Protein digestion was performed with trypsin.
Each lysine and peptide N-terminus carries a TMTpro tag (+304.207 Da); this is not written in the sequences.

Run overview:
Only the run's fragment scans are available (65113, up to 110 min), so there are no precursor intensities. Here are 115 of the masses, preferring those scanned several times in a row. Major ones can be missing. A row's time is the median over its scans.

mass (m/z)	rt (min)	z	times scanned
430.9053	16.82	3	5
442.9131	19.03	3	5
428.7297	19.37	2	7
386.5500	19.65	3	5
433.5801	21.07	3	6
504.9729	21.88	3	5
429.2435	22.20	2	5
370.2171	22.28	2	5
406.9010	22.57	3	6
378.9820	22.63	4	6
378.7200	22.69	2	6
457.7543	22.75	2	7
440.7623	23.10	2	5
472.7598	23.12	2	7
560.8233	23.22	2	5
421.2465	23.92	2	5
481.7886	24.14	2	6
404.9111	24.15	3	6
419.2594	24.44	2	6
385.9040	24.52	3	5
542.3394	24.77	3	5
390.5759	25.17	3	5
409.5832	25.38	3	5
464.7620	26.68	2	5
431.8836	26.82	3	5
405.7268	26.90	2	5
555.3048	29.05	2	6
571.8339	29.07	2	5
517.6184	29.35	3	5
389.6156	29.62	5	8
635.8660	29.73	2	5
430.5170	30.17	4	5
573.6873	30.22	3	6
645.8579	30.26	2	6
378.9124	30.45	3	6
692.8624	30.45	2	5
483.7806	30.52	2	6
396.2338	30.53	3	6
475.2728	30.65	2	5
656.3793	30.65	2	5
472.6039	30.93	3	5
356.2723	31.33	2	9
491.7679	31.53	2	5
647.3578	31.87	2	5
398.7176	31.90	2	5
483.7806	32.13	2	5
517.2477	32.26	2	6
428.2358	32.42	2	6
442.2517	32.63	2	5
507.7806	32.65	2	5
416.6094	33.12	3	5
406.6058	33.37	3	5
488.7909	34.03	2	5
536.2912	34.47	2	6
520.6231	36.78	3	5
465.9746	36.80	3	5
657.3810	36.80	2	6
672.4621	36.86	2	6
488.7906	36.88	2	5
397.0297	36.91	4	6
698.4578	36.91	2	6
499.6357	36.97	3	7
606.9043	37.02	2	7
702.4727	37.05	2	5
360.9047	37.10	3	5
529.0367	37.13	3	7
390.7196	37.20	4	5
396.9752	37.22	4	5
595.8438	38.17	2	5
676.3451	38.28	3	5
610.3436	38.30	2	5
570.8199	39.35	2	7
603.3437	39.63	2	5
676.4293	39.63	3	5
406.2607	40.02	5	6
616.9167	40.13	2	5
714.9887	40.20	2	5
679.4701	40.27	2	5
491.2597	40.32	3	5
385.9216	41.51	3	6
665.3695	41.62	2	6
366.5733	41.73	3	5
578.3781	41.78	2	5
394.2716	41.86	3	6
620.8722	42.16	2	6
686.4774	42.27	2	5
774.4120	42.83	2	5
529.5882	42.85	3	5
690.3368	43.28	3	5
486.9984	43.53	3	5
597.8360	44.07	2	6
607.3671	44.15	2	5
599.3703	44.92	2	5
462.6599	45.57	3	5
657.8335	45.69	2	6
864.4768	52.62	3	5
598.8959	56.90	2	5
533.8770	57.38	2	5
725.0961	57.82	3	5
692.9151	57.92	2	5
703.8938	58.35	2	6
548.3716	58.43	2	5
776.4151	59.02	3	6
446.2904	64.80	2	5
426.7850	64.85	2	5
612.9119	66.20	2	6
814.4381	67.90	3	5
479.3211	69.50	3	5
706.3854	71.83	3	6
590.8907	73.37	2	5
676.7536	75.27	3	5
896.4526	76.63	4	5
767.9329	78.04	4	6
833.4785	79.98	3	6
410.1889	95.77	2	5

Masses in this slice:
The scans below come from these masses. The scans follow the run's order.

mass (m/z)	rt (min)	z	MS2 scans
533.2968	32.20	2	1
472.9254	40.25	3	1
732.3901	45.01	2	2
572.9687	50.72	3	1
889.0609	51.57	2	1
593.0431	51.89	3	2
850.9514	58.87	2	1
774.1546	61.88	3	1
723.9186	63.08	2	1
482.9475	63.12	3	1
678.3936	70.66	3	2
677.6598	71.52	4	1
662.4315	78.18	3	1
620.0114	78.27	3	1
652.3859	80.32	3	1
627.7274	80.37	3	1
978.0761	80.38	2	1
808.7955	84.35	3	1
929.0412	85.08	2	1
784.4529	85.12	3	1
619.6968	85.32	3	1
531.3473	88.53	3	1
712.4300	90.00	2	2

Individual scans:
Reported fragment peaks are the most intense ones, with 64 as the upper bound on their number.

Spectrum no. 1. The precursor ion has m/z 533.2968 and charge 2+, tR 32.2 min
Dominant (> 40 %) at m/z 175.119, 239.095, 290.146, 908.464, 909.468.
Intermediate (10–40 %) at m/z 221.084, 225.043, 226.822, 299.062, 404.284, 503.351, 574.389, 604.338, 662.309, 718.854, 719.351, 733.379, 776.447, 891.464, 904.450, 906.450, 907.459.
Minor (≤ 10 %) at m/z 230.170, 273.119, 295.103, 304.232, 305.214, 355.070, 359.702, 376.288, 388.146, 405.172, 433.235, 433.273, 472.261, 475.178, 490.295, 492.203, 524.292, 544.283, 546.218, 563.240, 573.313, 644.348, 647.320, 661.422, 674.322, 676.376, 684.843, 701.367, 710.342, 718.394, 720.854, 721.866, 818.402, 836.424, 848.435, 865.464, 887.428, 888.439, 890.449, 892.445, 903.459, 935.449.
Candidate sequences: {"VVASDDR": 0.99}
Annotated peaks: y1 = 175.119 | y2-NH3 = 273.119 | y2 = 290.146 | intact tag = 305.214 | a1 = 376.288 | y3-NH3 = 388.146 | b1 = 404.284 | y3 = 405.172 | y4-NH3 = 475.178 | y4 = 492.203 | b2 = 503.351 | precursor-H2O²⁺ = 524.292 | y5-NH3 = 546.218 | y5 = 563.240 | b3 = 574.389 | b4 = 661.422 | y6 = 662.309 | b5 = 776.447 | b6 = 891.464
Likely co-fragmented peptide: QGNEFGATTGRR, charge 3, m/z 533.28; its peaks: b2 = 490.295 | b3 = 604.338 | y7 = 718.394 | b4 = 733.379 | y8 = 865.464

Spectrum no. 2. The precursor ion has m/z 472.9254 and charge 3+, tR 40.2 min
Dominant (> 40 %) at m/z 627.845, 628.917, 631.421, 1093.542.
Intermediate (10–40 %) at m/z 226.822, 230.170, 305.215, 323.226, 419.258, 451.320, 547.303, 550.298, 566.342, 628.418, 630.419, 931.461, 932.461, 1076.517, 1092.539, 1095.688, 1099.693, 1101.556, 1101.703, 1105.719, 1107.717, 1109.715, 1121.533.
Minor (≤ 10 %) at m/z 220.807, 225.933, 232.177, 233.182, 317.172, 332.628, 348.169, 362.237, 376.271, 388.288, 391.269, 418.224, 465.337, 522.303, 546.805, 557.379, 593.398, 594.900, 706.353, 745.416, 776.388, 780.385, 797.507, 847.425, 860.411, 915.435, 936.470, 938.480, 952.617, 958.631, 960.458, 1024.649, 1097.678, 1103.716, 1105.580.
Candidate sequences: {"GGMTEADK": 0.90}
Annotated peaks: intact tag = 305.215 | b1 = 362.237 | b2 = 419.258 | y1 = 451.320 | a3 = 522.303 | b3 = 550.298 | y2 = 566.342 | b5 = 780.385

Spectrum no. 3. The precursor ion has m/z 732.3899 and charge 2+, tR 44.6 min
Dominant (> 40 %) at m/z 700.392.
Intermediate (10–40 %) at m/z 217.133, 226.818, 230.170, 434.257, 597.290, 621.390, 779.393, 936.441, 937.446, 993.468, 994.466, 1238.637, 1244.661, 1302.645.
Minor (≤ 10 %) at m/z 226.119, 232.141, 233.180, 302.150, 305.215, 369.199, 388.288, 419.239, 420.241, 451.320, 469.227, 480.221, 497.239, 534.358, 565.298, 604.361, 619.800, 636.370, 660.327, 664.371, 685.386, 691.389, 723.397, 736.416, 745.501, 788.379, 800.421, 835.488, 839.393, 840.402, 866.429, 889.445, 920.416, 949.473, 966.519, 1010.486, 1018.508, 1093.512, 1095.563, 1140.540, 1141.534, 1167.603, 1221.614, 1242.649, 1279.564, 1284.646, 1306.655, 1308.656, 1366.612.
Candidate sequences: {"EMVDSM(ox)K": 0.99}
Annotated peaks: intact tag = 305.215 | b1 = 434.257 | y1 = 451.320 | y2-CH4SO = 534.358 | b2 = 565.298 | y3-CH4SO = 621.390 | a3 = 636.370 | b3 = 664.371 | y3 = 685.386 | precursor-CH4SO²⁺ = 700.392 | y4-CH4SO = 736.416 | b4 = 779.393 | y4 = 800.421 | y5-CH4SO = 835.488 | b5 = 866.429 | y6-CH4SO = 966.519

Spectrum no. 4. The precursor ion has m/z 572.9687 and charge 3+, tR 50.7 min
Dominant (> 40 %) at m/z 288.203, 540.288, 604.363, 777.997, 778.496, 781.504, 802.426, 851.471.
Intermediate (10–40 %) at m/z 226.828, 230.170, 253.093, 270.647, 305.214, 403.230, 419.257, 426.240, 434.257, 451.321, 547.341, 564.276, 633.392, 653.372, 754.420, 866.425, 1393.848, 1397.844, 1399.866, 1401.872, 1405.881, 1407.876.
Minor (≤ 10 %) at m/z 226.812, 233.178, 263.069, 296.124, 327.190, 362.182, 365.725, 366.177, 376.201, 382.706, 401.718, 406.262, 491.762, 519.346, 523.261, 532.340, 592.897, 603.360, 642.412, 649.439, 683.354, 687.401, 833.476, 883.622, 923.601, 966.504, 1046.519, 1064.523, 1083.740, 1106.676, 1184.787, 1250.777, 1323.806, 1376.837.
Candidate sequences: {"ELGM(ox)DPTIHDIR": 0.99}
Annotated peaks: internal-HD = 253.093 | internal-M(ox)D = 263.069 | y4²⁺ = 270.647 | y2 = 288.203 | intact tag = 305.214 | y5²⁺ = 327.190 | internal-IHD = 366.177 | y3 = 403.230 | a1 = 406.262 | y7²⁺ = 426.240 | b1 = 434.257 | a2 = 519.346 | y4-NH3 = 523.261 | y4 = 540.288 | b2 = 547.341 | internal-PTIHD = 564.276 | b3 = 604.363 | y5 = 653.372 | b4-CH4SO = 687.401 | y6 = 754.420 | b5-CH4SO = 802.426 | y7 = 851.471 | b5 = 866.425 | y8 = 966.504 | b7-H2O = 1046.519 | b7 = 1064.523

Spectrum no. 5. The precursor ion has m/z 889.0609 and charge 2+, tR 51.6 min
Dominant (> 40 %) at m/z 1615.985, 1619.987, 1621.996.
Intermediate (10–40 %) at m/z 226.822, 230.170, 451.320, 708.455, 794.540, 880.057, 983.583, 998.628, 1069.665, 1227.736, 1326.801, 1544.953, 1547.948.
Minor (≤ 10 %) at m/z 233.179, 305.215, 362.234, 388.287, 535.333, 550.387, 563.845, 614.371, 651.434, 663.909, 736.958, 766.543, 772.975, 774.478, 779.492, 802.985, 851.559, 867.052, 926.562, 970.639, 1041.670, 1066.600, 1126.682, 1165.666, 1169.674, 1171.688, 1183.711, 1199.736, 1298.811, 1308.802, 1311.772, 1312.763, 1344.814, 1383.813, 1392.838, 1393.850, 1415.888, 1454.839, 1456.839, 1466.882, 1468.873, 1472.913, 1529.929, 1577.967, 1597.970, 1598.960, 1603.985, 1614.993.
Candidate sequences: {"GKGFAGTVK": 0.99}
Annotated peaks: intact tag = 305.215 | b1 = 362.234 | y1 = 451.320 | b5²⁺ = 535.333 | y2 = 550.387 | b6²⁺ = 563.845 | b7²⁺ = 614.371 | y3 = 651.434 | b8²⁺ = 663.909 | y4 = 708.455 | a2 = 766.543 | y5 = 779.492 | b2 = 794.540 | b3 = 851.559 | precursor-H2O²⁺ = 880.057 | y6 = 926.562 | y7 = 983.583 | b4 = 998.628 | a5 = 1041.670 | b5 = 1069.665 | b6 = 1126.682 | a7 = 1199.736 | b7 = 1227.736 | a8 = 1298.811 | b8-H2O = 1308.802 | b8 = 1326.801 | y8 = 1415.888

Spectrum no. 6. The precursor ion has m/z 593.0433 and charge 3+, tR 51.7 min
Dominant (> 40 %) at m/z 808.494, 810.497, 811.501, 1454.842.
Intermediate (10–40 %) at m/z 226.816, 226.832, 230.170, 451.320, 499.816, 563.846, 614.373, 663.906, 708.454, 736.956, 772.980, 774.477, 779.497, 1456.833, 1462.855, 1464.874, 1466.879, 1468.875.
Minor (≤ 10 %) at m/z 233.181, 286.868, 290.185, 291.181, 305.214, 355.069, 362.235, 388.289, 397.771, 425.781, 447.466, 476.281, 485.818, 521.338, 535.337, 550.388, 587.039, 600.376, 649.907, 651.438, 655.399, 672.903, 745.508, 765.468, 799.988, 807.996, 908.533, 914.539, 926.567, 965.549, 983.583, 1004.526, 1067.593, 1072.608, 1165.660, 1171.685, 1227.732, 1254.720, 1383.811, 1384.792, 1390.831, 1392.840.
The same neutral mass as scan 5, in a different charge state and at about the same time. The peaks in common include scan 5's b8²⁺, y1, y2, y3, y4, y5, y6 and y7.
Candidate sequences: {"GKGFAGTVK": 0.99}
Annotated peaks: intact tag = 305.214 | b1 = 362.235 | b2²⁺ = 397.771 | y1 = 451.320 | b4²⁺ = 499.816 | b5²⁺ = 535.337 | y2 = 550.388 | b6²⁺ = 563.846 | precursor-H2O³⁺ = 587.039 | b7²⁺ = 614.373 | y3 = 651.438 | b8-NH3²⁺ = 655.399 | b8²⁺ = 663.906 | y4 = 708.454 | y5 = 779.497 | y6 = 926.567 | y7 = 983.583 | b7 = 1227.732

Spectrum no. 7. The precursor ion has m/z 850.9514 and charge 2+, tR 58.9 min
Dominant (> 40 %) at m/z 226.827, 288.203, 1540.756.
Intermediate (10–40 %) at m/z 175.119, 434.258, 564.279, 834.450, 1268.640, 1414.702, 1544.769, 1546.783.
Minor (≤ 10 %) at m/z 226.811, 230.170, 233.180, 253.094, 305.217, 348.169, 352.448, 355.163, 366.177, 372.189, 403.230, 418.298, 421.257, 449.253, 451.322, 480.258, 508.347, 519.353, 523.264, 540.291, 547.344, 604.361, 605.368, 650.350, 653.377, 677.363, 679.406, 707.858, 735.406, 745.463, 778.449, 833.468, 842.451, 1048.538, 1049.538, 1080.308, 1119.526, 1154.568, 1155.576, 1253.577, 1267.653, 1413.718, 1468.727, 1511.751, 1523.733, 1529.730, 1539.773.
Relative to scan 4, this peptide measures about 16.00 Da lighter. The peaks in common include that scan's b1, b2, b3, y2, y3, y4 and y5. Shifted by that mass: scan 4's b7 to 1048.538.
Candidate sequences: {"ELGMDPTIHDIR": 0.99}
Annotated peaks: y1 = 175.119 | internal-HD = 253.094 | y2 = 288.203 | intact tag = 305.217 | internal-IHD = 366.177 | y3 = 403.230 | b1 = 434.258 | internal-PTIH = 449.253 | a2 = 519.353 | y4-NH3 = 523.264 | y4 = 540.291 | b2 = 547.344 | internal-PTIHD = 564.279 | b3 = 604.361 | y5 = 653.377 | internal-PTIHDI = 677.363 | b4 = 735.406 | y7-H2O = 833.468 | y7-NH3 = 834.450 | precursor-NH3²⁺ = 842.451 | b7 = 1048.538 | b7 iso1 = 1049.538 | y10 = 1154.568 | y11 = 1267.653 | b10 = 1413.718

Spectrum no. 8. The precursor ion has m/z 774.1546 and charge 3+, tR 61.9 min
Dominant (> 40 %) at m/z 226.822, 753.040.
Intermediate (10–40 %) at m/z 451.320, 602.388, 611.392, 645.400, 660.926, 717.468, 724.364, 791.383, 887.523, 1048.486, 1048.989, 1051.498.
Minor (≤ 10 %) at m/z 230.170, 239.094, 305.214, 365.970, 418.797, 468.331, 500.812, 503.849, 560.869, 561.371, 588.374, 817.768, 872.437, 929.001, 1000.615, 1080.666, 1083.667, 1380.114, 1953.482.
Candidate sequences: {"KVVANTVLLEGHK": 0.99}
Annotated peaks: intact tag = 305.214 | b2²⁺ = 418.797 | y1 = 451.320 | b3²⁺ = 468.331 | y6²⁺ = 500.812 | b4²⁺ = 503.849 | b5²⁺ = 560.869 | b5²⁺ iso1 = 561.371 | y2 = 588.374 | b6-H2O²⁺ = 602.388 | b6²⁺ = 611.392 | y3 = 645.400 | b7²⁺ = 660.926 | b8²⁺ = 717.468 | y5 = 887.523 | y6 = 1000.615

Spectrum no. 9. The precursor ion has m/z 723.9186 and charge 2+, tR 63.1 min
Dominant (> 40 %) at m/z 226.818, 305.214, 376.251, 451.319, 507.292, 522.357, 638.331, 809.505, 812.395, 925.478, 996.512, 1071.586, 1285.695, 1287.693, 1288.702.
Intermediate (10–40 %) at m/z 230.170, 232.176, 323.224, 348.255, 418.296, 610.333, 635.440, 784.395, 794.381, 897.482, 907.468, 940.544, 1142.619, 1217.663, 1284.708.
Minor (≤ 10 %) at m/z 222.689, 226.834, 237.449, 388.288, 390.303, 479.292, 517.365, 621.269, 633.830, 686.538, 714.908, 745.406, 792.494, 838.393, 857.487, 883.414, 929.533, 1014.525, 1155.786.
Candidate sequences: {"AMMSSLAK": 0.99}
Annotated peaks: intact tag = 305.214 | a1 = 348.255 | b1 = 376.251 | y1 = 451.319 | a2 = 479.292 | b2 = 507.292 | y2 = 522.357 | a3 = 610.333 | y3 = 635.440 | b3 = 638.331 | precursor-H2O²⁺ = 714.908 | a5 = 784.395 | b5-H2O = 794.381 | y5 = 809.505 | b5 = 812.395 | a6 = 897.482 | b6-H2O = 907.468 | b6 = 925.478 | y6 = 940.544 | b7 = 996.512 | y7 = 1071.586

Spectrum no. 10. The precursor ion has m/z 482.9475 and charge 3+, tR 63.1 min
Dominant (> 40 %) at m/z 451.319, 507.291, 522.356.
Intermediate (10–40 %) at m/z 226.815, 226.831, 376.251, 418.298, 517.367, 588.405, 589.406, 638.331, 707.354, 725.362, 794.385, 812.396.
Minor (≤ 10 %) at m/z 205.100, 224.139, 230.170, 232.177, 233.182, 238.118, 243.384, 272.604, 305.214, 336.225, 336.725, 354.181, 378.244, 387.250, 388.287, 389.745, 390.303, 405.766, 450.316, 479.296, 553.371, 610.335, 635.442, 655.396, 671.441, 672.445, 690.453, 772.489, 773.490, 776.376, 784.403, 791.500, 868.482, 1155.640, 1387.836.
Same neutral mass as scan 9, at another charge and at about the same time. The peaks in common include scan 9's b1, b2, b3, b5, y1, y2 and y3.
Candidate sequences: {"AMMSSLAK": 0.99}
Annotated peaks: intact tag = 305.214 | b1 = 376.251 | y1 = 451.319 | a2 = 479.296 | b2 = 507.291 | y2 = 522.356 | a3 = 610.335 | y3 = 635.442 | b3 = 638.331 | b4-H2O = 707.354 | b4 = 725.362 | a5 = 784.403 | y5-H2O = 791.500 | b5-H2O = 794.385 | b5 = 812.396

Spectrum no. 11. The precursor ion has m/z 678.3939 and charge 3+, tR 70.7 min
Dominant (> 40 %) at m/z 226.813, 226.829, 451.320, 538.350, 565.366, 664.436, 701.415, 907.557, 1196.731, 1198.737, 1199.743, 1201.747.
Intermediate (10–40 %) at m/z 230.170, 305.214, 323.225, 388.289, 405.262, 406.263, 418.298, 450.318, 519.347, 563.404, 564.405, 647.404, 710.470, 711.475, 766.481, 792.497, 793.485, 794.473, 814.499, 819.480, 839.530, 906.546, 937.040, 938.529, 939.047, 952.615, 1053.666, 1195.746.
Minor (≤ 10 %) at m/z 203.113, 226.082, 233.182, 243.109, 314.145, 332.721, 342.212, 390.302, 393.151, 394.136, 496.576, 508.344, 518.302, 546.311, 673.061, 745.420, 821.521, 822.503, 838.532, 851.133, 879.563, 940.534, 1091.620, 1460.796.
Candidate sequences: {"LFVQNQGQIYSK": 0.99}
Annotated peaks: intact tag = 305.214 | internal-QGQ = 314.145 | a1 = 390.302 | b1 = 418.298 | y1 = 451.320 | y2 = 538.350 | b2 = 565.366 | b3 = 664.436 | y3 = 701.415 | b4 = 792.497 | y4 = 814.499 | b5 = 906.546 | b7 = 1091.620

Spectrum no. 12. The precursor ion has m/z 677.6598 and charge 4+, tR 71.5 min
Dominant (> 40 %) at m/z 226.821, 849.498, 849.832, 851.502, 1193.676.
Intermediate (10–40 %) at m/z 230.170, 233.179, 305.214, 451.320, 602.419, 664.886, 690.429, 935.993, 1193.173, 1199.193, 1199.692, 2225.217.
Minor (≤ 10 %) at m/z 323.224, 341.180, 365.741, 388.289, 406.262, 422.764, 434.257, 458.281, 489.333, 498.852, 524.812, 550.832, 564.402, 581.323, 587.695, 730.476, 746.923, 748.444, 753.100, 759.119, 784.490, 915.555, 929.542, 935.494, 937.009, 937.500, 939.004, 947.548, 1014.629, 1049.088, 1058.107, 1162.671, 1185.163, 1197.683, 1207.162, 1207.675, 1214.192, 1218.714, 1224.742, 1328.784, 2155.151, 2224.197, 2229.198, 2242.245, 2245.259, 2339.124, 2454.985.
Candidate sequences: {"EFSKLDYYGLKK": 0.90}
Annotated peaks: intact tag = 305.214 | y5³⁺ = 406.262 | b1 = 434.257 | y1 = 451.320 | y3²⁺ = 498.852 | b4²⁺ = 550.832 | b2 = 581.323 | b6²⁺ = 664.886 | y6²⁺ = 690.429 | b11³⁺ = 753.100 | b6 = 1328.784

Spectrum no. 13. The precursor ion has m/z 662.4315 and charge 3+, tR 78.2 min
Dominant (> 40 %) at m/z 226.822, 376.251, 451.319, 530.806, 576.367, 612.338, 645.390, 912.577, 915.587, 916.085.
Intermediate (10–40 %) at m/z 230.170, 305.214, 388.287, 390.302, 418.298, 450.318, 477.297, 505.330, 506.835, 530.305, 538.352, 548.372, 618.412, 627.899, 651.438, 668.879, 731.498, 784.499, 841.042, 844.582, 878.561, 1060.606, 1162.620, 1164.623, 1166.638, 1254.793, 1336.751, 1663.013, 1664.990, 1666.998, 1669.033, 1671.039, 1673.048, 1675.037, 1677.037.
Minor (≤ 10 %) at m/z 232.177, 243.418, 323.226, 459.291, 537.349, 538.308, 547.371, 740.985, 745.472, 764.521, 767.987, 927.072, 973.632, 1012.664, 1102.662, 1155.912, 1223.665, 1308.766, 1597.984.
Candidate sequences: {"LSLIIEEKK": 0.99}
Annotated peaks: intact tag = 305.214 | a1 = 390.302 | b1 = 418.298 | y1 = 451.319 | b2 = 505.330 | y3²⁺ = 506.835 | b3 = 618.412 | y5²⁺ = 627.899 | b4 = 731.498 | y7²⁺ = 740.985 | b8²⁺ = 767.987 | y8²⁺ = 784.499 | b5 = 844.582 | b6 = 973.632 | y3 = 1012.664 | b7 = 1102.662 | y5 = 1254.793
Likely co-fragmented peptide: RAQSVVDYLISK, charge 3, m/z 663.07; its peaks: y2 = 538.352 | y3 = 651.438 | y4 = 764.521 | b7 = 1060.606 | b8 = 1223.665 | b9 = 1336.751

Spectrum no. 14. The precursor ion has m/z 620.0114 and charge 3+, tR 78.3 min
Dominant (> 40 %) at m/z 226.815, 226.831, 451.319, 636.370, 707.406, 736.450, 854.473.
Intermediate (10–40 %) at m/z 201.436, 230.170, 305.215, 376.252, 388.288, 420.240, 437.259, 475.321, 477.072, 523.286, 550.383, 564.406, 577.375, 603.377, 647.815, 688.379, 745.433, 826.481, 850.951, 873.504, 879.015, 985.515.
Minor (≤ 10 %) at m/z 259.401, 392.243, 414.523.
Candidate sequences: {"SMLAFMHDGIK": 0.99}
Annotated peaks: intact tag = 305.215 | b1 = 392.243 | y5²⁺ = 437.259 | y1 = 451.319 | b2 = 523.286 | y2 = 564.406 | b3 = 636.370 | b9²⁺ = 647.815 | b4 = 707.406 | y4 = 736.450 | a5 = 826.481 | b5 = 854.473 | y5 = 873.504 | b6 = 985.515

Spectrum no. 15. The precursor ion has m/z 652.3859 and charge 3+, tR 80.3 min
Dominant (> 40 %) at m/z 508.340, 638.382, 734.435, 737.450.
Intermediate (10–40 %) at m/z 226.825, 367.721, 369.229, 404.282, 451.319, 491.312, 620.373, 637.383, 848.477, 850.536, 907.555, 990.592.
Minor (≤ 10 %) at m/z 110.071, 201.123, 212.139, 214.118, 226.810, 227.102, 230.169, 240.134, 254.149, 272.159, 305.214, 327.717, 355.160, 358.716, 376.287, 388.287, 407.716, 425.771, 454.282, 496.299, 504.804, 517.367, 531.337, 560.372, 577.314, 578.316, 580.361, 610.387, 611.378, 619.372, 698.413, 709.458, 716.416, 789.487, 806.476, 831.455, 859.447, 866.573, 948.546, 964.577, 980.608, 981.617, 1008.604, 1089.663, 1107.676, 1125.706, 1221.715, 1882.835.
Candidate sequences: {"VSFVIGTVNPEGK": 0.99}
Annotated peaks: internal-TV = 201.123 | internal-VN = 214.118 | internal-PE = 227.102 | internal-IGT-H2O = 254.149 | internal-IGT = 272.159 | intact tag = 305.214 | y4-H2O²⁺ = 358.716 | y4²⁺ = 367.721 | a1 = 376.287 | b1 = 404.282 | y1 = 451.319 | b2 = 491.312 | y2 = 508.340 | a3 = 610.387 | y3-H2O = 619.372 | b3-H2O = 620.373 | y3 = 637.383 | b3 = 638.382 | a4 = 709.458 | y4 = 734.435 | b4 = 737.450 | y5-NH3 = 831.455 | y5 = 848.477 | b5 = 850.536 | b6 = 907.555 | a7 = 980.608 | a7 iso1 = 981.617 | b7-H2O = 990.592 | b7 = 1008.604 | b8-H2O = 1089.663 | b8 = 1107.676 | b9 = 1221.715

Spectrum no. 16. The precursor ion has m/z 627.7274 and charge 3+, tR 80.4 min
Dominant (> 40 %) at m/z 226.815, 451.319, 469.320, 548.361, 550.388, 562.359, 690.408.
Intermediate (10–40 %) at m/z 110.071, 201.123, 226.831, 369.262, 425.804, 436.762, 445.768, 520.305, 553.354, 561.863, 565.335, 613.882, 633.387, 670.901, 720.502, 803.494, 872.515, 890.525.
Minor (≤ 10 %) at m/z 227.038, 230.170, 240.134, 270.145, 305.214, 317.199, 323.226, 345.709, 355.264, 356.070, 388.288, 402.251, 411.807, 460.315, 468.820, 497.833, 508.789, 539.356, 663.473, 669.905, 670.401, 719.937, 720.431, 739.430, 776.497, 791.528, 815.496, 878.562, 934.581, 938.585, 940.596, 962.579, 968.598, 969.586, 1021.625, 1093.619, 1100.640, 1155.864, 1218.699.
Candidate sequences: {"GTGLGLSISAGIVK": 0.99}
Annotated peaks: intact tag = 305.214 | y1 = 451.319 | b3 = 520.305 | y2 = 550.388 | b4 = 633.387 | y3 = 663.473 | b5 = 690.408 | y5 = 791.528 | b6 = 803.494 | b7-H2O = 872.515 | y6 = 878.562 | b7 = 890.525 | b11 = 1218.699

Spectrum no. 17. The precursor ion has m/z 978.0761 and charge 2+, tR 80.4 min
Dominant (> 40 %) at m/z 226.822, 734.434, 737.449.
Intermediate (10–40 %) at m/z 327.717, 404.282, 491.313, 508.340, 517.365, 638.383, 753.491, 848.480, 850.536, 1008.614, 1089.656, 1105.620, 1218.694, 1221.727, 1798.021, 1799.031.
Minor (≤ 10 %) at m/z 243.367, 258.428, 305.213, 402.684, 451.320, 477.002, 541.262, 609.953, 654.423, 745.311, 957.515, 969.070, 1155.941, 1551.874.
Same neutral mass as scan 15, in a different charge state and at about the same time. Recurring here: that scan's b4, b5, b7, b9, y1, y2, y4 and y5.
Candidate sequences: {"VSFVIGTVNPEGK": 0.99}
Annotated peaks: intact tag = 305.213 | b1 = 404.282 | y1 = 451.320 | b2 = 491.313 | y2 = 508.340 | b3 = 638.383 | y4 = 734.434 | b4 = 737.449 | y5 = 848.480 | b5 = 850.536 | precursor-H2O²⁺ = 969.070 | b7 = 1008.614 | b8-H2O = 1089.656 | y8 = 1105.620 | y9 = 1218.694 | b9 = 1221.727 | y12 = 1551.874

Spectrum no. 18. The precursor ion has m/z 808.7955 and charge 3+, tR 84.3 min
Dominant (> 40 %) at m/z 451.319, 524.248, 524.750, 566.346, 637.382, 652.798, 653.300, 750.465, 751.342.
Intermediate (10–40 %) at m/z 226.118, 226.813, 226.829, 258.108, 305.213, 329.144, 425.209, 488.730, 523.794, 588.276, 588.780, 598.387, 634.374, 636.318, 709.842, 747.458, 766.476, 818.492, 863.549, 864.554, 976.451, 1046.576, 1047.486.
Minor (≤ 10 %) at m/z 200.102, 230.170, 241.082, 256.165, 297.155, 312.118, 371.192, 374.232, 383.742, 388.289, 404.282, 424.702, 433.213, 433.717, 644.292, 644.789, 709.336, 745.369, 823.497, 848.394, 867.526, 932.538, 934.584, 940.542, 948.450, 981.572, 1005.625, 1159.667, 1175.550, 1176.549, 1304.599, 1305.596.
Candidate sequences: {"LDTIANNLANVNTPAFK": 0.99}
Annotated peaks: intact tag = 305.213 | y4²⁺ = 383.742 | y1 = 451.319 | y2 = 598.387 | b3 = 634.374 | b4 = 747.458 | y4 = 766.476 | b5 = 818.492 | y5 = 867.526 | b6 = 932.538 | y6 = 981.572 | b7 = 1046.576 | b8 = 1159.667

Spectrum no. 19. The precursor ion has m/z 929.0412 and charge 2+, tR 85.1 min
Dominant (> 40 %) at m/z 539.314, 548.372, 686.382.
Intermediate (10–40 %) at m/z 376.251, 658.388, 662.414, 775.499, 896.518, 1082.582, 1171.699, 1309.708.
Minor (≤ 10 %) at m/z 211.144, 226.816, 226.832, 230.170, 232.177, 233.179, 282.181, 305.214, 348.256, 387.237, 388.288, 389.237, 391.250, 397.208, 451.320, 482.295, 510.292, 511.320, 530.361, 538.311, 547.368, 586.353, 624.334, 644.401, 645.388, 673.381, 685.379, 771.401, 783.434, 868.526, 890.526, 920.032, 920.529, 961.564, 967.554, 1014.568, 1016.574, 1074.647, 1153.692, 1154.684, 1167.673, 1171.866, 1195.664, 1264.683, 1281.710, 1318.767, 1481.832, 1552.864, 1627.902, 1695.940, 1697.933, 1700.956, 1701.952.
Candidate sequences: {"AYFPLADLNPK": 0.99}
Annotated peaks: internal-PL = 211.144 | internal-PLA = 282.181 | intact tag = 305.214 | a1 = 348.256 | b1 = 376.251 | internal-PLAD = 397.208 | y1 = 451.320 | internal-PLADL = 510.292 | a2 = 511.320 | y2-H2O = 530.361 | b2 = 539.314 | y2 = 548.372 | y8²⁺ = 586.353 | internal-PLADLN = 624.334 | y3-H2O = 644.401 | y3-NH3 = 645.388 | a3 = 658.388 | y3 = 662.414 | b3 = 686.382 | y4 = 775.499 | b4 = 783.434 | a5 = 868.526 | y5 = 890.526 | b5 = 896.518 | precursor-H2O²⁺ = 920.032 | precursor-NH3²⁺ = 920.529 | y6 = 961.564 | b6 = 967.554 | y7 = 1074.647 | b7 = 1082.582 | y8-H2O = 1153.692 | a8 = 1167.673 | y8 = 1171.699 | b8 = 1195.664 | a9 = 1281.710 | b9 = 1309.708 | y9 = 1318.767 | y10 = 1481.832

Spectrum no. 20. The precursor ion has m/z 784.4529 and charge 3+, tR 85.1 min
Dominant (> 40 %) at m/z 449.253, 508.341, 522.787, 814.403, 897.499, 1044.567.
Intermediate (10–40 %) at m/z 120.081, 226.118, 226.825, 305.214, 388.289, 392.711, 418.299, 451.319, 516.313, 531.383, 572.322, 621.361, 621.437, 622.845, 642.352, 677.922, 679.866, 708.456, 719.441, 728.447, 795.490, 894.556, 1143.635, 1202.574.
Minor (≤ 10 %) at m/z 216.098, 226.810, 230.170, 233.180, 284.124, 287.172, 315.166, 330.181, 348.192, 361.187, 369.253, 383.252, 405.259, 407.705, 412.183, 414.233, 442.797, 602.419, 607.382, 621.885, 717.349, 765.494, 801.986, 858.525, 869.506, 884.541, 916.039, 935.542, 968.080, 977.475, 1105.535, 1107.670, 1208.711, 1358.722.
Candidate sequences: {"TTNYIFVTGGVVSSLGK": 0.99}
Annotated peaks: imm. F = 120.081 | internal-TGG = 216.098 | intact tag = 305.214 | internal-VTGG = 315.166 | internal-FVT-H2O = 330.181 | internal-FVT = 348.192 | y1 = 451.319 | y2 = 508.341 | y4 = 708.456 | y5 = 795.490 | a5 = 869.506 | y6 = 894.556 | b5 = 897.499 | b6 = 1044.567 | y9 = 1107.670 | b7 = 1143.635 | y10 = 1208.711 | b10 = 1358.722

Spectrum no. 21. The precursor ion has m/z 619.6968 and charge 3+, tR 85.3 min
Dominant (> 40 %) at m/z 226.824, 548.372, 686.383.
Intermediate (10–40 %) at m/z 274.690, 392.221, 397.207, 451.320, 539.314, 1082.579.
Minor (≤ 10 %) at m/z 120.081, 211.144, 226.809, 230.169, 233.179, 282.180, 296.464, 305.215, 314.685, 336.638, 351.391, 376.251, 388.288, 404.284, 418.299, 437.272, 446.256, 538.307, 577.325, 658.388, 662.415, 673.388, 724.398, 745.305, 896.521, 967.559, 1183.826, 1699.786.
Same neutral mass as scan 19, in a different charge state and at about the same time. Recurring here: that scan's b2, b3, b5, b6, b7, y1, y2 and y3.
Candidate sequences: {"AYFPLADLNPK": 0.99}
Annotated peaks: imm. F = 120.081 | internal-PL = 211.144 | y2²⁺ = 274.690 | internal-PLA = 282.180 | intact tag = 305.215 | b1 = 376.251 | internal-PLAD = 397.207 | y1 = 451.320 | b2 = 539.314 | y2 = 548.372 | a3 = 658.388 | y3 = 662.415 | b3 = 686.383 | b5 = 896.521 | b6 = 967.559 | b7 = 1082.579

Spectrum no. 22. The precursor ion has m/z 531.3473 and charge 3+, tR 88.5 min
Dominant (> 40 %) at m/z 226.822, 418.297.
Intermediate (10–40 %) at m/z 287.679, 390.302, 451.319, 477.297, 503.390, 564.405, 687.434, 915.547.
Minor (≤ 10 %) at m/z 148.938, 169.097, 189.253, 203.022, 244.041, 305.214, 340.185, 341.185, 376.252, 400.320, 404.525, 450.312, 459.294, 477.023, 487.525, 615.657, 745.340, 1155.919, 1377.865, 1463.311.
Candidate sequences: {"ATPLLDLIK": 0.99}
Annotated peaks: intact tag = 305.214 | b1 = 376.252 | y1 = 451.319 | b2 = 477.297 | y2 = 564.405 | b4 = 687.434 | b6 = 915.547

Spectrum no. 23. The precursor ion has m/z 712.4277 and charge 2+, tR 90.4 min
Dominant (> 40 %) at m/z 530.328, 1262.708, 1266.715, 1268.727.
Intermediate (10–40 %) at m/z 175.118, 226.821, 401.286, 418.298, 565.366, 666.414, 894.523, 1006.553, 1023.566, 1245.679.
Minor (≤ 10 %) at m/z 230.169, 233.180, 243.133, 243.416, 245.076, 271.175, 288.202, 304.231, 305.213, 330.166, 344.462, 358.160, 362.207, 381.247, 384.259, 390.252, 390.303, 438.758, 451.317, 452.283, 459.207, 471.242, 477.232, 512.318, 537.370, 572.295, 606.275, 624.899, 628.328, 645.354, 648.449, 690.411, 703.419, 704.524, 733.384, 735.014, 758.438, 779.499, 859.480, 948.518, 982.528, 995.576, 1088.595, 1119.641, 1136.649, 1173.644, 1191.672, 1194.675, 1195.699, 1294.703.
Candidate sequences: {"LFTLDELIR": 0.99}
Annotated peaks: y1 = 175.118 | internal-EL = 243.133 | internal-DE = 245.076 | y2-NH3 = 271.175 | y2 = 288.202 | intact tag = 305.213 | internal-TLD = 330.166 | internal-LDE = 358.160 | internal-FTL = 362.207 | y3-NH3 = 384.259 | a1 = 390.303 | y3 = 401.286 | b1 = 418.298 | internal-TLDE = 459.207 | internal-LDEL = 471.242 | internal-FTLD = 477.232 | y4-H2O = 512.318 | y4 = 530.328 | a2 = 537.370 | b2 = 565.366 | y5-NH3 = 628.328 | y5 = 645.354 | b3 = 666.414 | precursor-H2O²⁺ = 703.419 | y6 = 758.438 | b4 = 779.499 | y7 = 859.480 | b5 = 894.523 | a6 = 995.576 | y8 = 1006.553 | b6 = 1023.566 | b7 = 1136.649

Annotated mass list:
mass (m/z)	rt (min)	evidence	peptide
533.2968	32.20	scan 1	VVASDDR
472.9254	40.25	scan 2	GGMTEADK
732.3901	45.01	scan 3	EMVDSM(ox)K
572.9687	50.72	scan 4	ELGM(ox)DPTIHDIR
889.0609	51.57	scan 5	GKGFAGTVK
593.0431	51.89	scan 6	GKGFAGTVK
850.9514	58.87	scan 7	ELGMDPTIHDIR
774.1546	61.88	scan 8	KVVANTVLLEGHK
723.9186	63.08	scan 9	AMMSSLAK
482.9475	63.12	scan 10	AMMSSLAK
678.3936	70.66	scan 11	LFVQNQGQIYSK
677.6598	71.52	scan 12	EFSKLDYYGLKK
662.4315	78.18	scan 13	LSLIIEEKK
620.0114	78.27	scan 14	SMLAFMHDGIK
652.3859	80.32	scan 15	VSFVIGTVNPEGK
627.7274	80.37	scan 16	GTGLGLSISAGIVK
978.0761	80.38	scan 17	VSFVIGTVNPEGK
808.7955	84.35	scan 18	LDTIANNLANVNTPAFK
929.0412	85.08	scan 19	AYFPLADLNPK
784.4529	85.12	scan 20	TTNYIFVTGGVVSSLGK
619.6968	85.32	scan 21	AYFPLADLNPK
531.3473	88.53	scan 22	ATPLLDLIK
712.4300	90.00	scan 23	LFTLDELIR